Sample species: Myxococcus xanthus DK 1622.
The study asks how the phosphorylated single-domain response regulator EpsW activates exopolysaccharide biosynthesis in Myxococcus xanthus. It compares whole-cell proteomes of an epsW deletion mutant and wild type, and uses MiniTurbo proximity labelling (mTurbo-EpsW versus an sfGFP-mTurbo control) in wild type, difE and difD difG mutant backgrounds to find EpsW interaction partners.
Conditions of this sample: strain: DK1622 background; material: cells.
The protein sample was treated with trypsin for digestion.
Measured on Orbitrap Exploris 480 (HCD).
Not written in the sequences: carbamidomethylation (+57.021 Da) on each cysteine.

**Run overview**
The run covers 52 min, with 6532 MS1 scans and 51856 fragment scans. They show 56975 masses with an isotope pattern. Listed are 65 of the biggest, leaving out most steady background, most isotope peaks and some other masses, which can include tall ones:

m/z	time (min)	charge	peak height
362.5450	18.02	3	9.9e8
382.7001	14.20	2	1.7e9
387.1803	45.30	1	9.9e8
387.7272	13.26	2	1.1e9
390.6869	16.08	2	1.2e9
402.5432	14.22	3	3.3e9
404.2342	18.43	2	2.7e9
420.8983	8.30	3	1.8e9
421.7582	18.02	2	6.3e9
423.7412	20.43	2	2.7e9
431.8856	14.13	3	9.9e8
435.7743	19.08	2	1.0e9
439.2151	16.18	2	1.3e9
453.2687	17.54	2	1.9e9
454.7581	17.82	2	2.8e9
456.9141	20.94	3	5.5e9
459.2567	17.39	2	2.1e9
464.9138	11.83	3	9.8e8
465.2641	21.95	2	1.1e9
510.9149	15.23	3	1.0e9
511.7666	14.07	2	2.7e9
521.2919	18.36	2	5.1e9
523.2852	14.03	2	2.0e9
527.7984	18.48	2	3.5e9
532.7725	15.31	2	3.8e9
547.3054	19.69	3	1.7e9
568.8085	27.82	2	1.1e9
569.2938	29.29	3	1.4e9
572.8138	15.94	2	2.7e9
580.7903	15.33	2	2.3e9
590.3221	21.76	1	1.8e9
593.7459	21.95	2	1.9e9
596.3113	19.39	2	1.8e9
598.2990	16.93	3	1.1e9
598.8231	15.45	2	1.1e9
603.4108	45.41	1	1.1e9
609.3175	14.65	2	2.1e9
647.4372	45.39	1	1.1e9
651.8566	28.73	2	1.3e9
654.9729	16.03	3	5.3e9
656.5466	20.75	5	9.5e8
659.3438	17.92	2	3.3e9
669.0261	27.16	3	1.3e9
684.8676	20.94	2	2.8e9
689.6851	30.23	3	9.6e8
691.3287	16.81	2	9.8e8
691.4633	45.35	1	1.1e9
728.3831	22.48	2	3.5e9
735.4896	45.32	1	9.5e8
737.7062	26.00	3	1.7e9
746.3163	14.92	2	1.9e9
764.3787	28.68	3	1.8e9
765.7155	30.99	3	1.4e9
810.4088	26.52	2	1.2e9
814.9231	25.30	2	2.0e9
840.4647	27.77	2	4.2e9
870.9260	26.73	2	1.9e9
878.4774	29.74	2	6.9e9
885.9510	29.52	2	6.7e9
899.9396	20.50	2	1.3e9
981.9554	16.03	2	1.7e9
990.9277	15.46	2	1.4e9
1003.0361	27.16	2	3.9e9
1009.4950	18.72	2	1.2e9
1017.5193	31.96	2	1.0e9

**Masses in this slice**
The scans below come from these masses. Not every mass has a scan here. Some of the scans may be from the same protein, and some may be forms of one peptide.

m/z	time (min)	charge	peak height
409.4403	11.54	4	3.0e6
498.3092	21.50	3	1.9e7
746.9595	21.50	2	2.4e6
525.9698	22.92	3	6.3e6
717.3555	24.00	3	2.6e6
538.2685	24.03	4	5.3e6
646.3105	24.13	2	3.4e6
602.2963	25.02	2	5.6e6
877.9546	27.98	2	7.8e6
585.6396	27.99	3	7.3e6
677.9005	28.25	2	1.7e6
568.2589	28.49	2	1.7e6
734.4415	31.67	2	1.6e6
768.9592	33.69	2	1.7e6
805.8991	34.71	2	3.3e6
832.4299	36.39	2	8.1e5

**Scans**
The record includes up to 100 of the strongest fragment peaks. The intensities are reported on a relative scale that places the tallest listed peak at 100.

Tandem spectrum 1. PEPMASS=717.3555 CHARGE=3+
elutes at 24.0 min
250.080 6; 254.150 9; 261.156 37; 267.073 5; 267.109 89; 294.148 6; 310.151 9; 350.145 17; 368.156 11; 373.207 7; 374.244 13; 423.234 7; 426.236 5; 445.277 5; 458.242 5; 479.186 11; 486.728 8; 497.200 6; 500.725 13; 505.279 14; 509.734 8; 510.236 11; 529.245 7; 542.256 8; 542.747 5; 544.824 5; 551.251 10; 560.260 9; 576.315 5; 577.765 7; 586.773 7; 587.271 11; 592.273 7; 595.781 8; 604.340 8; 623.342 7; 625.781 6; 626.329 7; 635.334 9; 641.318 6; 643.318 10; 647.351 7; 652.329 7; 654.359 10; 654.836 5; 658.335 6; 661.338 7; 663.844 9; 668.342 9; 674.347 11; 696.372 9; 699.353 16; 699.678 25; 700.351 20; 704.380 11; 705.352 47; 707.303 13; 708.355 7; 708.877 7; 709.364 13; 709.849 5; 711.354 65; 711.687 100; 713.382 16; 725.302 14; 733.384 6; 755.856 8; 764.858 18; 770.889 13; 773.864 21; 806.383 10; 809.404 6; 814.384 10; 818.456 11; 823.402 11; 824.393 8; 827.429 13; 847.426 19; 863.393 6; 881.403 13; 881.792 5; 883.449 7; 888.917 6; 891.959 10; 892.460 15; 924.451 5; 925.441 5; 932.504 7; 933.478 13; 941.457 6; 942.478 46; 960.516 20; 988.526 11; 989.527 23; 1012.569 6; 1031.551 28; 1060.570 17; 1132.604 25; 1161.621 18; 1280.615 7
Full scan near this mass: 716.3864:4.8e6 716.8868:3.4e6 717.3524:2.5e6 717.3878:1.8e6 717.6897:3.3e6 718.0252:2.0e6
Fragment annotation: 261.156 (y2+); 374.244 (y3+); 505.279 (y4+); 604.340 (y5+); 733.384 (y6+); 847.426 (y7+); 960.516 (y8+); 1031.551 (y9+); 1132.604 (y10+); 635.334 (y11++); 663.844 (y12++); 713.382 (y13++); 770.889 (y14++); 827.429 (y15++); 891.959 (y16++); 942.478 (y17++); 674.347 (y18+++); 267.109 (b2+); 368.156 (b3+); 497.200 (b4+); 725.302 (b6+); 824.393 (b7+); 881.403 (b8+); 509.734 (b9++); 560.260 (b10++); 595.781 (b11++); 652.329 (b12++); 773.864 (b14++); 823.402 (b15++); 888.917 (b16++); 626.329 (y11-H2O++); 654.836 (y12-H2O++); 704.380 (y13-H2O++); 883.449 (y16-NH3++); 933.478 (y17-H2O++); 350.145 (b3-H2O+); 479.186 (b4-H2O+); 592.273 (b5-H2O+); 707.303 (b6-H2O+); 806.383 (b7-H2O+); 863.393 (b8-H2O+); 500.725 (b9-H2O++); 551.251 (b10-H2O++); 586.773 (b11-H2O++); 643.318 (b12-H2O++); 764.858 (b14-H2O++); 814.384 (b15-H2O++); 711.354 (precursor-H2O+++); 711.687 (precursor-NH3+++); 310.151 (int HTA); 423.234 (int HTAL); 458.242 (int VMLN); 892.460 (y16++ isotope)
Peptide matches: {"EHTEIDVGHTALNEVMLNK": 0.99}

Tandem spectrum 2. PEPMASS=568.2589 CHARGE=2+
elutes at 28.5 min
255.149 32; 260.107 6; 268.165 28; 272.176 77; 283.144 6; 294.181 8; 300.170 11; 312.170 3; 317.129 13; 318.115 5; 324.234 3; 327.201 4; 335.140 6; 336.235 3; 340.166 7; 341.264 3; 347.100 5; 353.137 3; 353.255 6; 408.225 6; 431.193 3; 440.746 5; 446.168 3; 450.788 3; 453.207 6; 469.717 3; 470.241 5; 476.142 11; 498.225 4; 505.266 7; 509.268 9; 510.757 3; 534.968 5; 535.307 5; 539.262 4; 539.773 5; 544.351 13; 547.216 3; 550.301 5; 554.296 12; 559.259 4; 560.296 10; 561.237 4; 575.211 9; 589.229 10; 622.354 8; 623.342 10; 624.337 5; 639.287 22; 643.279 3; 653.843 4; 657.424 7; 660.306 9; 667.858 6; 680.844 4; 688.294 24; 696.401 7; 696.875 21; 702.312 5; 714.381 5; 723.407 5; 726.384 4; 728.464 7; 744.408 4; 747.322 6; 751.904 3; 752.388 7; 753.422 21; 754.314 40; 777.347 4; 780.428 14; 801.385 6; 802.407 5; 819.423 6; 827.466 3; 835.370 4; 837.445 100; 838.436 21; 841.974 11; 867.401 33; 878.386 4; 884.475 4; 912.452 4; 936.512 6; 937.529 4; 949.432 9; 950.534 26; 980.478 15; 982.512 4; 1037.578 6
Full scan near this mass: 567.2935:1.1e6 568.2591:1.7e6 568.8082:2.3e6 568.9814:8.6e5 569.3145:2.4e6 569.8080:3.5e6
Fragment annotation: 335.140 (y3+); 260.107 (b2+); 317.129 (b3+); 446.168 (b4+); 575.211 (b5+); 688.294 (b6+); 801.385 (b7+); 318.115 (y3-NH3+); 431.193 (y4-NH3+); 547.216 (a5+); 660.306 (a6+); 559.259 (precursor-H2O++)
Peptide matches: {"VCGEEILQGM": 0.75}

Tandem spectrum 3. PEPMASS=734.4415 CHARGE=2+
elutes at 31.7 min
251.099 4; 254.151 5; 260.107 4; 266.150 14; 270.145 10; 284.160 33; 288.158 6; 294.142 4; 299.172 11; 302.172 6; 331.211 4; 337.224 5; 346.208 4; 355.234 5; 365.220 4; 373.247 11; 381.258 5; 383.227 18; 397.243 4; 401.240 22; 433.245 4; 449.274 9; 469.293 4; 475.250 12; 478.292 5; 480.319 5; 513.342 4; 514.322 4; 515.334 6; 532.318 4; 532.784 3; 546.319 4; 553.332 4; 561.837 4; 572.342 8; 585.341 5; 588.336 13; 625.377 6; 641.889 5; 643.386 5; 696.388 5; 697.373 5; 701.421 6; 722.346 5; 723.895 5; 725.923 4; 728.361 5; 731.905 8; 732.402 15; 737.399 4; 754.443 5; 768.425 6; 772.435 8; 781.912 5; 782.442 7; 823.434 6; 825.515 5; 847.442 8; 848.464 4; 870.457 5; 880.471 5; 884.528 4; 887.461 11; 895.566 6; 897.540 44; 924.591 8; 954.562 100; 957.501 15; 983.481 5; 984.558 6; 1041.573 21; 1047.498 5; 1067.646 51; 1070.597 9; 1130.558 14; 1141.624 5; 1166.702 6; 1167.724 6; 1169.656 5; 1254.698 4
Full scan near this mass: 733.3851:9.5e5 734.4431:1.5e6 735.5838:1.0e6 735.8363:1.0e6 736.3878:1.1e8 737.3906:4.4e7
Fragment annotation: 346.208 (y3+); 475.250 (y4+); 588.336 (y5+); 701.421 (y6+); 897.540 (y8+); 449.274 (y8++); 954.562 (y9+); 1067.646 (y10+); 302.172 (b3+); 401.240 (b4+); 514.322 (b5+); 625.377 (y12-H2O++); 284.160 (b3-H2O+); 383.227 (b4-H2O+); 553.332 (b6-H2O+); 373.247 (a4+); 725.923 (precursor-NH3++); 254.151 (int GPV); 270.145 (int STV-H2O); 288.158 (int STV)
Peptide matches: {"LSTVLGPVILEQAK": 0.99}

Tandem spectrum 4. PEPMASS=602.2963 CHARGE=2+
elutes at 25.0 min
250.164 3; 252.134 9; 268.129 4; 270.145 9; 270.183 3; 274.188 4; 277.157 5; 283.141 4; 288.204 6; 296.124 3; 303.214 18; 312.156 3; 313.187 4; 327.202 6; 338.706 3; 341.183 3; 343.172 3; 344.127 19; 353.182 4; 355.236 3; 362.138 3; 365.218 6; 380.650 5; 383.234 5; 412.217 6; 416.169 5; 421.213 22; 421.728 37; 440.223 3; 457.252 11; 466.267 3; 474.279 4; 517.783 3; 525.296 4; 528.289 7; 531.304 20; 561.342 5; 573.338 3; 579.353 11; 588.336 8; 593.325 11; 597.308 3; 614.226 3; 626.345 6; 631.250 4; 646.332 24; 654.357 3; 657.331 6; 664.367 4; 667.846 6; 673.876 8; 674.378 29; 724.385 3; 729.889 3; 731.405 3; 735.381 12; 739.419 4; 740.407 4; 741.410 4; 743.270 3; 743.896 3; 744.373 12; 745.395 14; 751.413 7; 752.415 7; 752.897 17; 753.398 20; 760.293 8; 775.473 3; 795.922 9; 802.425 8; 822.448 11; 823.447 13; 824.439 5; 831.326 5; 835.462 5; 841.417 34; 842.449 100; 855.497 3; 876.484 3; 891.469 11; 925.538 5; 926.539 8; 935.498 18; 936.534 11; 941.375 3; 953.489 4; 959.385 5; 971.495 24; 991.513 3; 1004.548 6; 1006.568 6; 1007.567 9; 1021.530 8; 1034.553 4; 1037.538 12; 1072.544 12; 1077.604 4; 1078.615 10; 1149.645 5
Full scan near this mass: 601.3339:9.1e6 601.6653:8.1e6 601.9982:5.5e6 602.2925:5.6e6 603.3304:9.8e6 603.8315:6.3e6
Fragment annotation: 288.204 (y2+); 474.279 (y3+); 531.304 (y4+); 646.332 (y5+); 745.395 (y6+); 842.449 (y7+); 421.728 (y7++); 971.495 (y8+); 1072.544 (y9+); 362.138 (b3+); 457.252 (y3-NH3+); 824.439 (y7-H2O+); 953.489 (y8-H2O+); 344.127 (b3-H2O+); 312.156 (int PVD)
Peptide matches: {"MTEPVDGWIR": 0.99}

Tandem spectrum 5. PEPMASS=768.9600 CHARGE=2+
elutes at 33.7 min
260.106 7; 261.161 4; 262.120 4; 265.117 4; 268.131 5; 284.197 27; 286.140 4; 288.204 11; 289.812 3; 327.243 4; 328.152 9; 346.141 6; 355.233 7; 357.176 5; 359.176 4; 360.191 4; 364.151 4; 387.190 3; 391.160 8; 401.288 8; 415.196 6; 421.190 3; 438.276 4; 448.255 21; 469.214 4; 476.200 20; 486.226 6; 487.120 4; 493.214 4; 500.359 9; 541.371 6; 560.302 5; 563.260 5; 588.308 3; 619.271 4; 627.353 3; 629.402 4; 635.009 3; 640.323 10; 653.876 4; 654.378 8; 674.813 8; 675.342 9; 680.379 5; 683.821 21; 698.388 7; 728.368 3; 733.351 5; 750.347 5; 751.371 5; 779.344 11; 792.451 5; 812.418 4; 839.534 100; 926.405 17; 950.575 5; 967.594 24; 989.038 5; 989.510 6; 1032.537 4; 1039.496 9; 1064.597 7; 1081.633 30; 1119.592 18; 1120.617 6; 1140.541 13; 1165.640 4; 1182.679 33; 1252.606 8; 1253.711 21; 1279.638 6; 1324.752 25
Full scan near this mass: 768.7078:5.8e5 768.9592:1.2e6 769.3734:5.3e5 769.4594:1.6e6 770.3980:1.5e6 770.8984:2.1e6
Fragment annotation: 288.204 (y2+); 401.288 (y3+); 500.359 (y4+); 629.402 (y5+); 839.534 (y7+); 967.594 (y8+); 1081.633 (y9+); 1182.679 (y10+); 1253.711 (y11+); 627.353 (y11++); 1324.752 (y12+); 284.197 (b3+); 355.233 (b4+); 698.388 (b7+); 950.575 (y8-NH3+); 1064.597 (y9-NH3+); 1165.640 (y10-NH3+); 653.876 (y12-H2O++); 654.378 (y12-NH3++); 438.276 (b5-H2O+); 680.379 (b7-H2O+); 1119.592 (b11-NH3+); 415.196 (int ATNQ)
Peptide matches: {"VLAATNQPLEVLLR": 0.99}

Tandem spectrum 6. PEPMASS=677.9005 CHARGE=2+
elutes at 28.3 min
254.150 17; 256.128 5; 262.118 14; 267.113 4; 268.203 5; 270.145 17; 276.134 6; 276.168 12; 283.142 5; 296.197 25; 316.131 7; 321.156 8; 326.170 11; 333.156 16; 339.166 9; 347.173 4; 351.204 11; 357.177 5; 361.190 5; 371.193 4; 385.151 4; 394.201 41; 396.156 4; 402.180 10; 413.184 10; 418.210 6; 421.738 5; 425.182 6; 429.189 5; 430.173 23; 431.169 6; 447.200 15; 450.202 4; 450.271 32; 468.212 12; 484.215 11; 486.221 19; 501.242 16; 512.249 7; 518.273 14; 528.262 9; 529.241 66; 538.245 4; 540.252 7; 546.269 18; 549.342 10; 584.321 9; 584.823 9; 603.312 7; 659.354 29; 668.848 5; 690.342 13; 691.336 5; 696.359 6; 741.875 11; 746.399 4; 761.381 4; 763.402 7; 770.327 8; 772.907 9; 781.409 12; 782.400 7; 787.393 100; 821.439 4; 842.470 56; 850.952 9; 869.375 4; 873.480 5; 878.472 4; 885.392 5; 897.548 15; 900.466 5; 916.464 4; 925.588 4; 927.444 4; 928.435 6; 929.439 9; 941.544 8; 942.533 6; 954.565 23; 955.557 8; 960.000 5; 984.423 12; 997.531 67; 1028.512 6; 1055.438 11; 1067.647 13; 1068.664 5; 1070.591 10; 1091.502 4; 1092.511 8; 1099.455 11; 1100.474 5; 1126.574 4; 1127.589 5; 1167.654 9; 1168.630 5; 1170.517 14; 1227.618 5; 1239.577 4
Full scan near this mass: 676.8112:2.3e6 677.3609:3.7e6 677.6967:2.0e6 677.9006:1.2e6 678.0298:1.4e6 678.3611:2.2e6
Relative to scan 3, the neutral mass is about 113.08 Da lighter. The peaks in common include that scan's y8+, y9+ and y10+.
Fragment annotation: 897.548 (y8+); 954.565 (y9+); 1067.647 (y10+); 270.145 (b3-H2O+)
Peptide matches: {"STVLGPVILEQAK": 0.60}

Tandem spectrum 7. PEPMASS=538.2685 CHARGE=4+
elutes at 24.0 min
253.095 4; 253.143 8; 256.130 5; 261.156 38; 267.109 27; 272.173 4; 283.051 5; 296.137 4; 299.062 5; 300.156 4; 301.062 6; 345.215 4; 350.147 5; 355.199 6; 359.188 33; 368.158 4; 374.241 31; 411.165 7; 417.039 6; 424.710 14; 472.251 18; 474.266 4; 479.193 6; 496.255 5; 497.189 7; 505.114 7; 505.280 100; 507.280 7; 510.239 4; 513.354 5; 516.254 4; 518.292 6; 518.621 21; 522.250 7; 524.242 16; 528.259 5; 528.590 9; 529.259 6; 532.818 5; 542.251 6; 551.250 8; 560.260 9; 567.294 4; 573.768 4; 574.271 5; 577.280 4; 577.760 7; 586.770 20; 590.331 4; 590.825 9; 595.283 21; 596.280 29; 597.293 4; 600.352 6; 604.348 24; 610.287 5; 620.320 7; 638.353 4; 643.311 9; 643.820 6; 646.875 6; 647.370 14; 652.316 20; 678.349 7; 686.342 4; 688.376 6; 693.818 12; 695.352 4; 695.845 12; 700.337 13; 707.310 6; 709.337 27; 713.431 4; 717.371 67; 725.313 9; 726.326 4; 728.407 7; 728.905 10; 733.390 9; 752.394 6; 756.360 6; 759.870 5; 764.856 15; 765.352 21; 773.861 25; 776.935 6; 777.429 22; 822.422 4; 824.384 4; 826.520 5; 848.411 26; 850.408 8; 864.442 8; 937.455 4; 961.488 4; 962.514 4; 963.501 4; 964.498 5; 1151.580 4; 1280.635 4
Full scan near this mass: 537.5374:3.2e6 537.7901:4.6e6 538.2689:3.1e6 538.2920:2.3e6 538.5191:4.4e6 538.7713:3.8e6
The same neutral mass as scan 1, in a different charge state and at about the same time. The peaks in common include scan 1's b10++, b12++, b14++, y2+, y3+, y4+, y5+ and y6+.
Fragment annotation: 261.156 (y2+); 374.241 (y3+); 505.280 (y4+); 253.143 (y4++); 604.348 (y5+); 733.390 (y6+); 267.109 (b2+); 368.158 (b3+); 610.287 (b5+); 725.313 (b6+); 824.384 (b7+); 560.260 (b10++); 652.316 (b12++); 709.337 (b13++); 773.861 (b14++); 472.251 (y8-NH3++); 507.280 (y9-H2O++); 350.147 (b3-H2O+); 479.193 (b4-H2O+); 707.310 (b6-H2O+); 551.250 (b10-H2O++); 586.770 (b11-H2O++); 643.311 (b12-H2O++); 700.337 (b13-H2O++); 764.856 (b14-H2O++); 765.352 (b14-NH3++)
Peptide matches: {"EHTEIDVGHTALNEVMLNK": 0.99}
Apparently also in the isolation window: SHADLAPYIDHTLLKPEAR (4+, m/z 537.54): 296.137 (b3+); 411.165 (b4+); 595.283 (b6+); 713.431 (y6+); 826.520 (y7+)

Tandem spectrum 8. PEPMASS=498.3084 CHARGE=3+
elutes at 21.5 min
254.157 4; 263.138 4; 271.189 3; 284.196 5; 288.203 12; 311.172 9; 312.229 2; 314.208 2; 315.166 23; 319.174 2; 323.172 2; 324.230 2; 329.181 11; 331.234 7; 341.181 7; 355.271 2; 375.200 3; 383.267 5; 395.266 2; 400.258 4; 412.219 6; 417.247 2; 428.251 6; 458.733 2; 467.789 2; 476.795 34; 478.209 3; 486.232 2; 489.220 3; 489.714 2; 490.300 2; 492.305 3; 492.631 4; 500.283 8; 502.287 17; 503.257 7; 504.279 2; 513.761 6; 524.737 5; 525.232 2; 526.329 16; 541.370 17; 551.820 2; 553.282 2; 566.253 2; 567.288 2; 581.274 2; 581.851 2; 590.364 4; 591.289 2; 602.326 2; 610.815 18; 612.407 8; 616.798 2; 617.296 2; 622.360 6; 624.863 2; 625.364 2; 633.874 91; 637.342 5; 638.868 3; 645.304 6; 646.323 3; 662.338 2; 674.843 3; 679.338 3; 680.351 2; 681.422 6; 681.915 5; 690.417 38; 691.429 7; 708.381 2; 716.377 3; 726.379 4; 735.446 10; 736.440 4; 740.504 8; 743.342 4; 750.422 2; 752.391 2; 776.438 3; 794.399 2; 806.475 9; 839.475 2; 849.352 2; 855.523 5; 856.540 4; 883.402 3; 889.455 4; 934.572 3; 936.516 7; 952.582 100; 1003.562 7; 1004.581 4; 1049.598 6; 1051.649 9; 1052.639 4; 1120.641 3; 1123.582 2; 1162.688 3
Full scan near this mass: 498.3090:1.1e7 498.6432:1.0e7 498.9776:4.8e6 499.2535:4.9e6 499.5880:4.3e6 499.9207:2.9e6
Fragment annotation: 331.234 (y3+); 541.370 (y5+); 271.189 (y5++); 612.407 (y6+); 740.504 (y7+); 855.523 (y8+); 952.582 (y9+); 476.795 (y9++); 1051.649 (y10+); 526.329 (y10++); 590.364 (y11++); 633.874 (y12++); 690.417 (y13++); 314.208 (b3+); 1049.598 (b10+); 1162.688 (b11+); 581.851 (b11++); 934.572 (y9-H2O+); 467.789 (y9-H2O++); 624.863 (y12-H2O++); 625.364 (y12-NH3++); 492.305 (precursor-H2O+++); 492.631 (precursor-NH3+++); 311.172 (int LSQ-H2O); 315.166 (int SQV); 324.230 (int PII); 329.181 (int LSQ); 341.181 (int PDK); 395.266 (int APII); 412.219 (int SQVP); 428.251 (int LSQV); 622.360 (int PDKAPI)
Peptide matches: {"LLSQVPDKAPIIAK": 0.99}
Apparently also in the isolation window: KVYVPGVLHPDLR (3+, m/z 498.29): 288.203 (y2+); 490.300 (b4+); 500.283 (y4+); 637.342 (y5+); 750.422 (y6+); 1003.562 (y9+)

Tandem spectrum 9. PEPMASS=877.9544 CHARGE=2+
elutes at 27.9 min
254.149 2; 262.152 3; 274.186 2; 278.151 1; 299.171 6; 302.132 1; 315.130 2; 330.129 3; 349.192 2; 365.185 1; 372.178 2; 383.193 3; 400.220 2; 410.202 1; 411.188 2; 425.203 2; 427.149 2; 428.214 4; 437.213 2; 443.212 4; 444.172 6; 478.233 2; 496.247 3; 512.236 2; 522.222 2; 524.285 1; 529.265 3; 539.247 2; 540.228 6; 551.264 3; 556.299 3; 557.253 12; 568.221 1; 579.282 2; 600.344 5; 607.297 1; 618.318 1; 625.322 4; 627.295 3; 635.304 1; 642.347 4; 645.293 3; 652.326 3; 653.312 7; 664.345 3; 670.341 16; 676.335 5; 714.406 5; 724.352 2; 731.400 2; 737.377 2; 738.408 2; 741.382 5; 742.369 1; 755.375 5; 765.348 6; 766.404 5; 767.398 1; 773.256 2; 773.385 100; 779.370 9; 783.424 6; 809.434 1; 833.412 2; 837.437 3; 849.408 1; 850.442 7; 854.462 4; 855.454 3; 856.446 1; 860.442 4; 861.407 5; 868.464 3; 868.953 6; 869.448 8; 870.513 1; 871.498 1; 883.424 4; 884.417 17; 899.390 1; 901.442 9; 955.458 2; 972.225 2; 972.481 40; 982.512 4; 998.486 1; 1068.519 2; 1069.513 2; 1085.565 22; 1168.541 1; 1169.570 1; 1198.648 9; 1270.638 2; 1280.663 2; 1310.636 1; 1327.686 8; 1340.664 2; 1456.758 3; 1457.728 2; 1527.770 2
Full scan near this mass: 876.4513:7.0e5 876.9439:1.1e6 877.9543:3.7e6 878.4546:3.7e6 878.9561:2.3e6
Fragment annotation: 278.151 (y2+); 349.192 (y3+); 478.233 (y4+); 579.282 (y5+); 676.335 (y6+); 773.385 (y7+); 901.442 (y8+); 972.481 (y9+); 1085.565 (y10+); 1198.648 (y11+); 1327.686 (y12+); 664.345 (y12++); 1527.770 (y14+); 299.171 (b3+); 428.214 (b4+); 557.253 (b5+); 670.341 (b6+); 783.424 (b7+); 854.462 (b8+); 982.512 (b9+); 755.375 (y7-H2O+); 883.424 (y8-H2O+); 884.417 (y8-NH3+); 955.458 (y9-NH3+); 410.202 (b4-H2O+); 411.188 (b4-NH3+); 539.247 (b5-H2O+); 540.228 (b5-NH3+); 652.326 (b6-H2O+); 653.312 (b6-NH3+); 766.404 (b7-NH3+); 837.437 (b8-NH3+); 400.220 (a4+); 529.265 (a5+); 642.347 (a6+); 868.953 (precursor-H2O++); 869.448 (precursor-NH3++); 302.132 (int TEA); 315.130 (int NAE); 330.129 (int AEE); 372.178 (int EEL); 425.203 (int PPTE); 443.212 (int AEEL); 444.172 (int NAEE)
Peptide matches: {"LNAEELIAQPPTEAMK": 0.98}

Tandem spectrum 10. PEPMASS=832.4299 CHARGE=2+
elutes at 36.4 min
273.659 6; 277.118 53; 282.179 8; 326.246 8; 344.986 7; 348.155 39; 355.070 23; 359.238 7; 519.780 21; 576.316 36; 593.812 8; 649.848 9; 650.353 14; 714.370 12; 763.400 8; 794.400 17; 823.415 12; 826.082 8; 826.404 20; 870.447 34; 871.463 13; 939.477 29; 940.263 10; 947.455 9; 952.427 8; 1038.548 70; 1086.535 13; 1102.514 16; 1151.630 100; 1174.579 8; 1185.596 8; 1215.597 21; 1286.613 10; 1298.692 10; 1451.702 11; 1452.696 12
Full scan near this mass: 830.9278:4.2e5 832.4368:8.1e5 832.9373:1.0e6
Fragment annotation: 794.400 (y7+); 1451.702 (y13+); 326.246 (b3+); 870.447 (b8+); 1038.548 (b10+); 519.780 (b10++); 1151.630 (b11+); 576.316 (b11++); 1298.692 (b12+); 649.848 (b12++); 714.370 (b13++); 348.155 (y3-H2O+); 823.415 (precursor-H2O++); 277.118 (int FE); 282.179 (int PAL); 1452.696 (y13+ isotope)
Peptide matches: {"VLLDDKADPALFEAF": 0.99}

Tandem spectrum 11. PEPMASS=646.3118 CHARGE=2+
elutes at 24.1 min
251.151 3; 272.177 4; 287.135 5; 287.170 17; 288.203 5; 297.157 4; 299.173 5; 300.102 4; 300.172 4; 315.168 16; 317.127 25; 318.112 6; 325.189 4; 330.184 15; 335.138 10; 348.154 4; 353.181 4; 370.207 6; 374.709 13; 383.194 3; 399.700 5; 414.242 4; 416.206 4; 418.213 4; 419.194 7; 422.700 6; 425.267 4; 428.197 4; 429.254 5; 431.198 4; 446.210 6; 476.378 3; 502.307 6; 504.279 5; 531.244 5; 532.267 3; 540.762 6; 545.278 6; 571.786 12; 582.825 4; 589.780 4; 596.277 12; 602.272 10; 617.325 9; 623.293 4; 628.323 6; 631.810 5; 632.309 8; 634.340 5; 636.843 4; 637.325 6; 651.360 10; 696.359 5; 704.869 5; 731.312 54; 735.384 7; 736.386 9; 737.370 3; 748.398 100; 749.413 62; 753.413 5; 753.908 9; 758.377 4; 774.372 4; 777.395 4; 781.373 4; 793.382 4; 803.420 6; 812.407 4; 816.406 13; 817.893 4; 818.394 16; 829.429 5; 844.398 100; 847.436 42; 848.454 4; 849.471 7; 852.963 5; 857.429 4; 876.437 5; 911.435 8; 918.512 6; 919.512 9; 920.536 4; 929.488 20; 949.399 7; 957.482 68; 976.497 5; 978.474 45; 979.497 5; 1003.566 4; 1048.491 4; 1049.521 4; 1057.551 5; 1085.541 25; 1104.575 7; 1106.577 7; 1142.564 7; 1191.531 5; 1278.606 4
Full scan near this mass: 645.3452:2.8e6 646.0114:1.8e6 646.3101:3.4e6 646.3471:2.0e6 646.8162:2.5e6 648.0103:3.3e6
Fragment annotation: 335.138 (y3+); 416.206 (b3+); 602.272 (b5+); 731.312 (b6+); 844.398 (b7+); 422.700 (b7++); 957.482 (b8+); 1085.541 (b9+); 1142.564 (b10+); 571.786 (b10++); 317.127 (y3-H2O+); 318.112 (y3-NH3+); 431.198 (y4-NH3+); 816.406 (a7+); 929.488 (a8+); 1057.551 (a9+); 299.173 (int LQG)
Peptide matches: {"RVCGEEILQGM": 0.99}

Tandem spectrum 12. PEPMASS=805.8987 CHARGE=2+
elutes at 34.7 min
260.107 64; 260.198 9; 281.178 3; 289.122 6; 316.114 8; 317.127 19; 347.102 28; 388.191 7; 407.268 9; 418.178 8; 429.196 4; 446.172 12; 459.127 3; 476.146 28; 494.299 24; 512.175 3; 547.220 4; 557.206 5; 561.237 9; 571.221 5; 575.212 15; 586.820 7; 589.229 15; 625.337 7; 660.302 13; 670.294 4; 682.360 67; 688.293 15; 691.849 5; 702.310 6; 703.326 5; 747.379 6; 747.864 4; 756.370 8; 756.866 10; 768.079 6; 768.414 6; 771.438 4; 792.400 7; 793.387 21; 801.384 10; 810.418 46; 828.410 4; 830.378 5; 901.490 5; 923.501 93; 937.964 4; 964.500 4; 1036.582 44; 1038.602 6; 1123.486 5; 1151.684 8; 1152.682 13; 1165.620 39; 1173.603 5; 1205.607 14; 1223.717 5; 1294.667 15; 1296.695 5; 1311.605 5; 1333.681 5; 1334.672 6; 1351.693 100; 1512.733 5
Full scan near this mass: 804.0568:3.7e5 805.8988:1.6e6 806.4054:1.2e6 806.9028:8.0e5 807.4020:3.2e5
Fragment annotation: 260.198 (y2+); 407.268 (y3+); 494.299 (y4+); 625.337 (y5+); 682.360 (y6+); 810.418 (y7+); 923.501 (y8+); 1036.582 (y9+); 1165.620 (y10+); 1294.667 (y11+); 1351.693 (y12+); 756.370 (y13++); 260.107 (b2+); 317.127 (b3+); 446.172 (b4+); 575.212 (b5+); 688.293 (b6+); 801.384 (b7+); 792.400 (y7-H2O+); 793.387 (y7-NH3+); 1333.681 (y12-H2O+); 1334.672 (y12-NH3+); 747.864 (y13-NH3++); 557.206 (b5-H2O+); 670.294 (b6-H2O+); 418.178 (a4+); 547.220 (a5+); 660.302 (a6+); 316.114 (int GEE); 347.102 (int CGE); 429.196 (int GEEI); 476.146 (int CGEE); 756.866 (y13++ isotope)
Peptide matches: {"VCGEEILQGMSFLK": 0.99}

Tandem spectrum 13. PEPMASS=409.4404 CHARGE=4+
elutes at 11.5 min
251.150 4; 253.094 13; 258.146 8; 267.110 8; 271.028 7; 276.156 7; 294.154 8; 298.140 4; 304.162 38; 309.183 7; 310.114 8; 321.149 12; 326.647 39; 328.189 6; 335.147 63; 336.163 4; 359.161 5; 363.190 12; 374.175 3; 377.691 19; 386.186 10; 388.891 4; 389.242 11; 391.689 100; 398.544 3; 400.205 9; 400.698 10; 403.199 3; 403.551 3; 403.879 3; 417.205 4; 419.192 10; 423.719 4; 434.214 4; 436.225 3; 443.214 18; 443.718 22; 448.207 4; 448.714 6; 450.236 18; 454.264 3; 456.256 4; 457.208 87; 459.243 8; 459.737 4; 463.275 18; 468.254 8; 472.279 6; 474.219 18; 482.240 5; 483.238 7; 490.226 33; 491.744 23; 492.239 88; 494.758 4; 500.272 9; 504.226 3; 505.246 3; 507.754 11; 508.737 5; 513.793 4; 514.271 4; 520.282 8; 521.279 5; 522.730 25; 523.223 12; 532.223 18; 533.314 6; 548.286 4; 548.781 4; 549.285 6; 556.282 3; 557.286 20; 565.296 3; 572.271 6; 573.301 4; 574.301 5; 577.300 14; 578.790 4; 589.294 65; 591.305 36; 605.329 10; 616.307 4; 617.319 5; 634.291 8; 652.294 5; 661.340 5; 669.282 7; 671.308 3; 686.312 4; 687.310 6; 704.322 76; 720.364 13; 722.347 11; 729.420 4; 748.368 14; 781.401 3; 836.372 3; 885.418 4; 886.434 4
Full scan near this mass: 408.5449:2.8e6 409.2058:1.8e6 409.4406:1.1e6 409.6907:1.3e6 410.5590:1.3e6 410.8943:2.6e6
Fragment annotation: 363.190 (y3+); 492.239 (y4+); 591.305 (y5+); 722.347 (y6+); 267.110 (b2+); 532.223 (b5+); 669.282 (b6+); 335.147 (b6++); 391.689 (b7++); 457.208 (b8++); 522.730 (b9++); 572.271 (b10++); 474.219 (y4-H2O+); 704.322 (y6-H2O+); 448.207 (b8-H2O++); 251.150 (int HL)
Peptide matches: {"HEAGHHLMMVEDTK": 0.99}

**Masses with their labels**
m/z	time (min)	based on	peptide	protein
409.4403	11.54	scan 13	HEAGHHLMMVEDTK	Iron-containing redox enzyme family protein (Q1D6J5)
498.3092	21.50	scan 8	LLSQVPDKAPIIAK	Iron-containing redox enzyme family protein (Q1D6J5)
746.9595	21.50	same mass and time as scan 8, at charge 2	LLSQVPDKAPIIAK	Iron-containing redox enzyme family protein (Q1D6J5)
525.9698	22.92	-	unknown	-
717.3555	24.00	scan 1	EHTEIDVGHTALNEVMLNK	Iron-containing redox enzyme family protein (Q1D6J5)
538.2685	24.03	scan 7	EHTEIDVGHTALNEVMLNK	Iron-containing redox enzyme family protein (Q1D6J5)
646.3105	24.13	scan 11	RVCGEEILQGM	Iron-containing redox enzyme family protein (Q1D6J5)
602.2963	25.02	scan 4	MTEPVDGWIR	Iron-containing redox enzyme family protein (Q1D6J5)
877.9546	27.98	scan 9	LNAEELIAQPPTEAMK	Iron-containing redox enzyme family protein (Q1D6J5)
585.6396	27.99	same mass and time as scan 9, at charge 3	LNAEELIAQPPTEAMK	Iron-containing redox enzyme family protein (Q1D6J5)
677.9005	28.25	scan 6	STVLGPVILEQAK (uncertain)	Iron-containing redox enzyme family protein (Q1D6J5), if the peptide is right
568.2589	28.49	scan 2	VCGEEILQGM (uncertain)	Iron-containing redox enzyme family protein (Q1D6J5), if the peptide is right
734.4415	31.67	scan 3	LSTVLGPVILEQAK	Iron-containing redox enzyme family protein (Q1D6J5)
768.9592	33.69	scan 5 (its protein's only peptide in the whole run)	VLAATNQPLEVLLR	nla24 (rests on one peptide)
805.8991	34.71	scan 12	VCGEEILQGMSFLK	Iron-containing redox enzyme family protein (Q1D6J5)
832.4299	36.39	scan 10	VLLDDKADPALFEAF	Iron-containing redox enzyme family protein (Q1D6J5)

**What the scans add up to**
- Scans 1, 3, 4, 7, 8, 9, 10, 11, 12 and 13: 9 peptides of Iron-containing redox enzyme family protein (MXAN_3534, Q1D6J5). These scans cover residues 31-45, 56-65, 89-102, 116-131 and 159-220 of its 250 residues. Scans 2 and 6 may belong here too.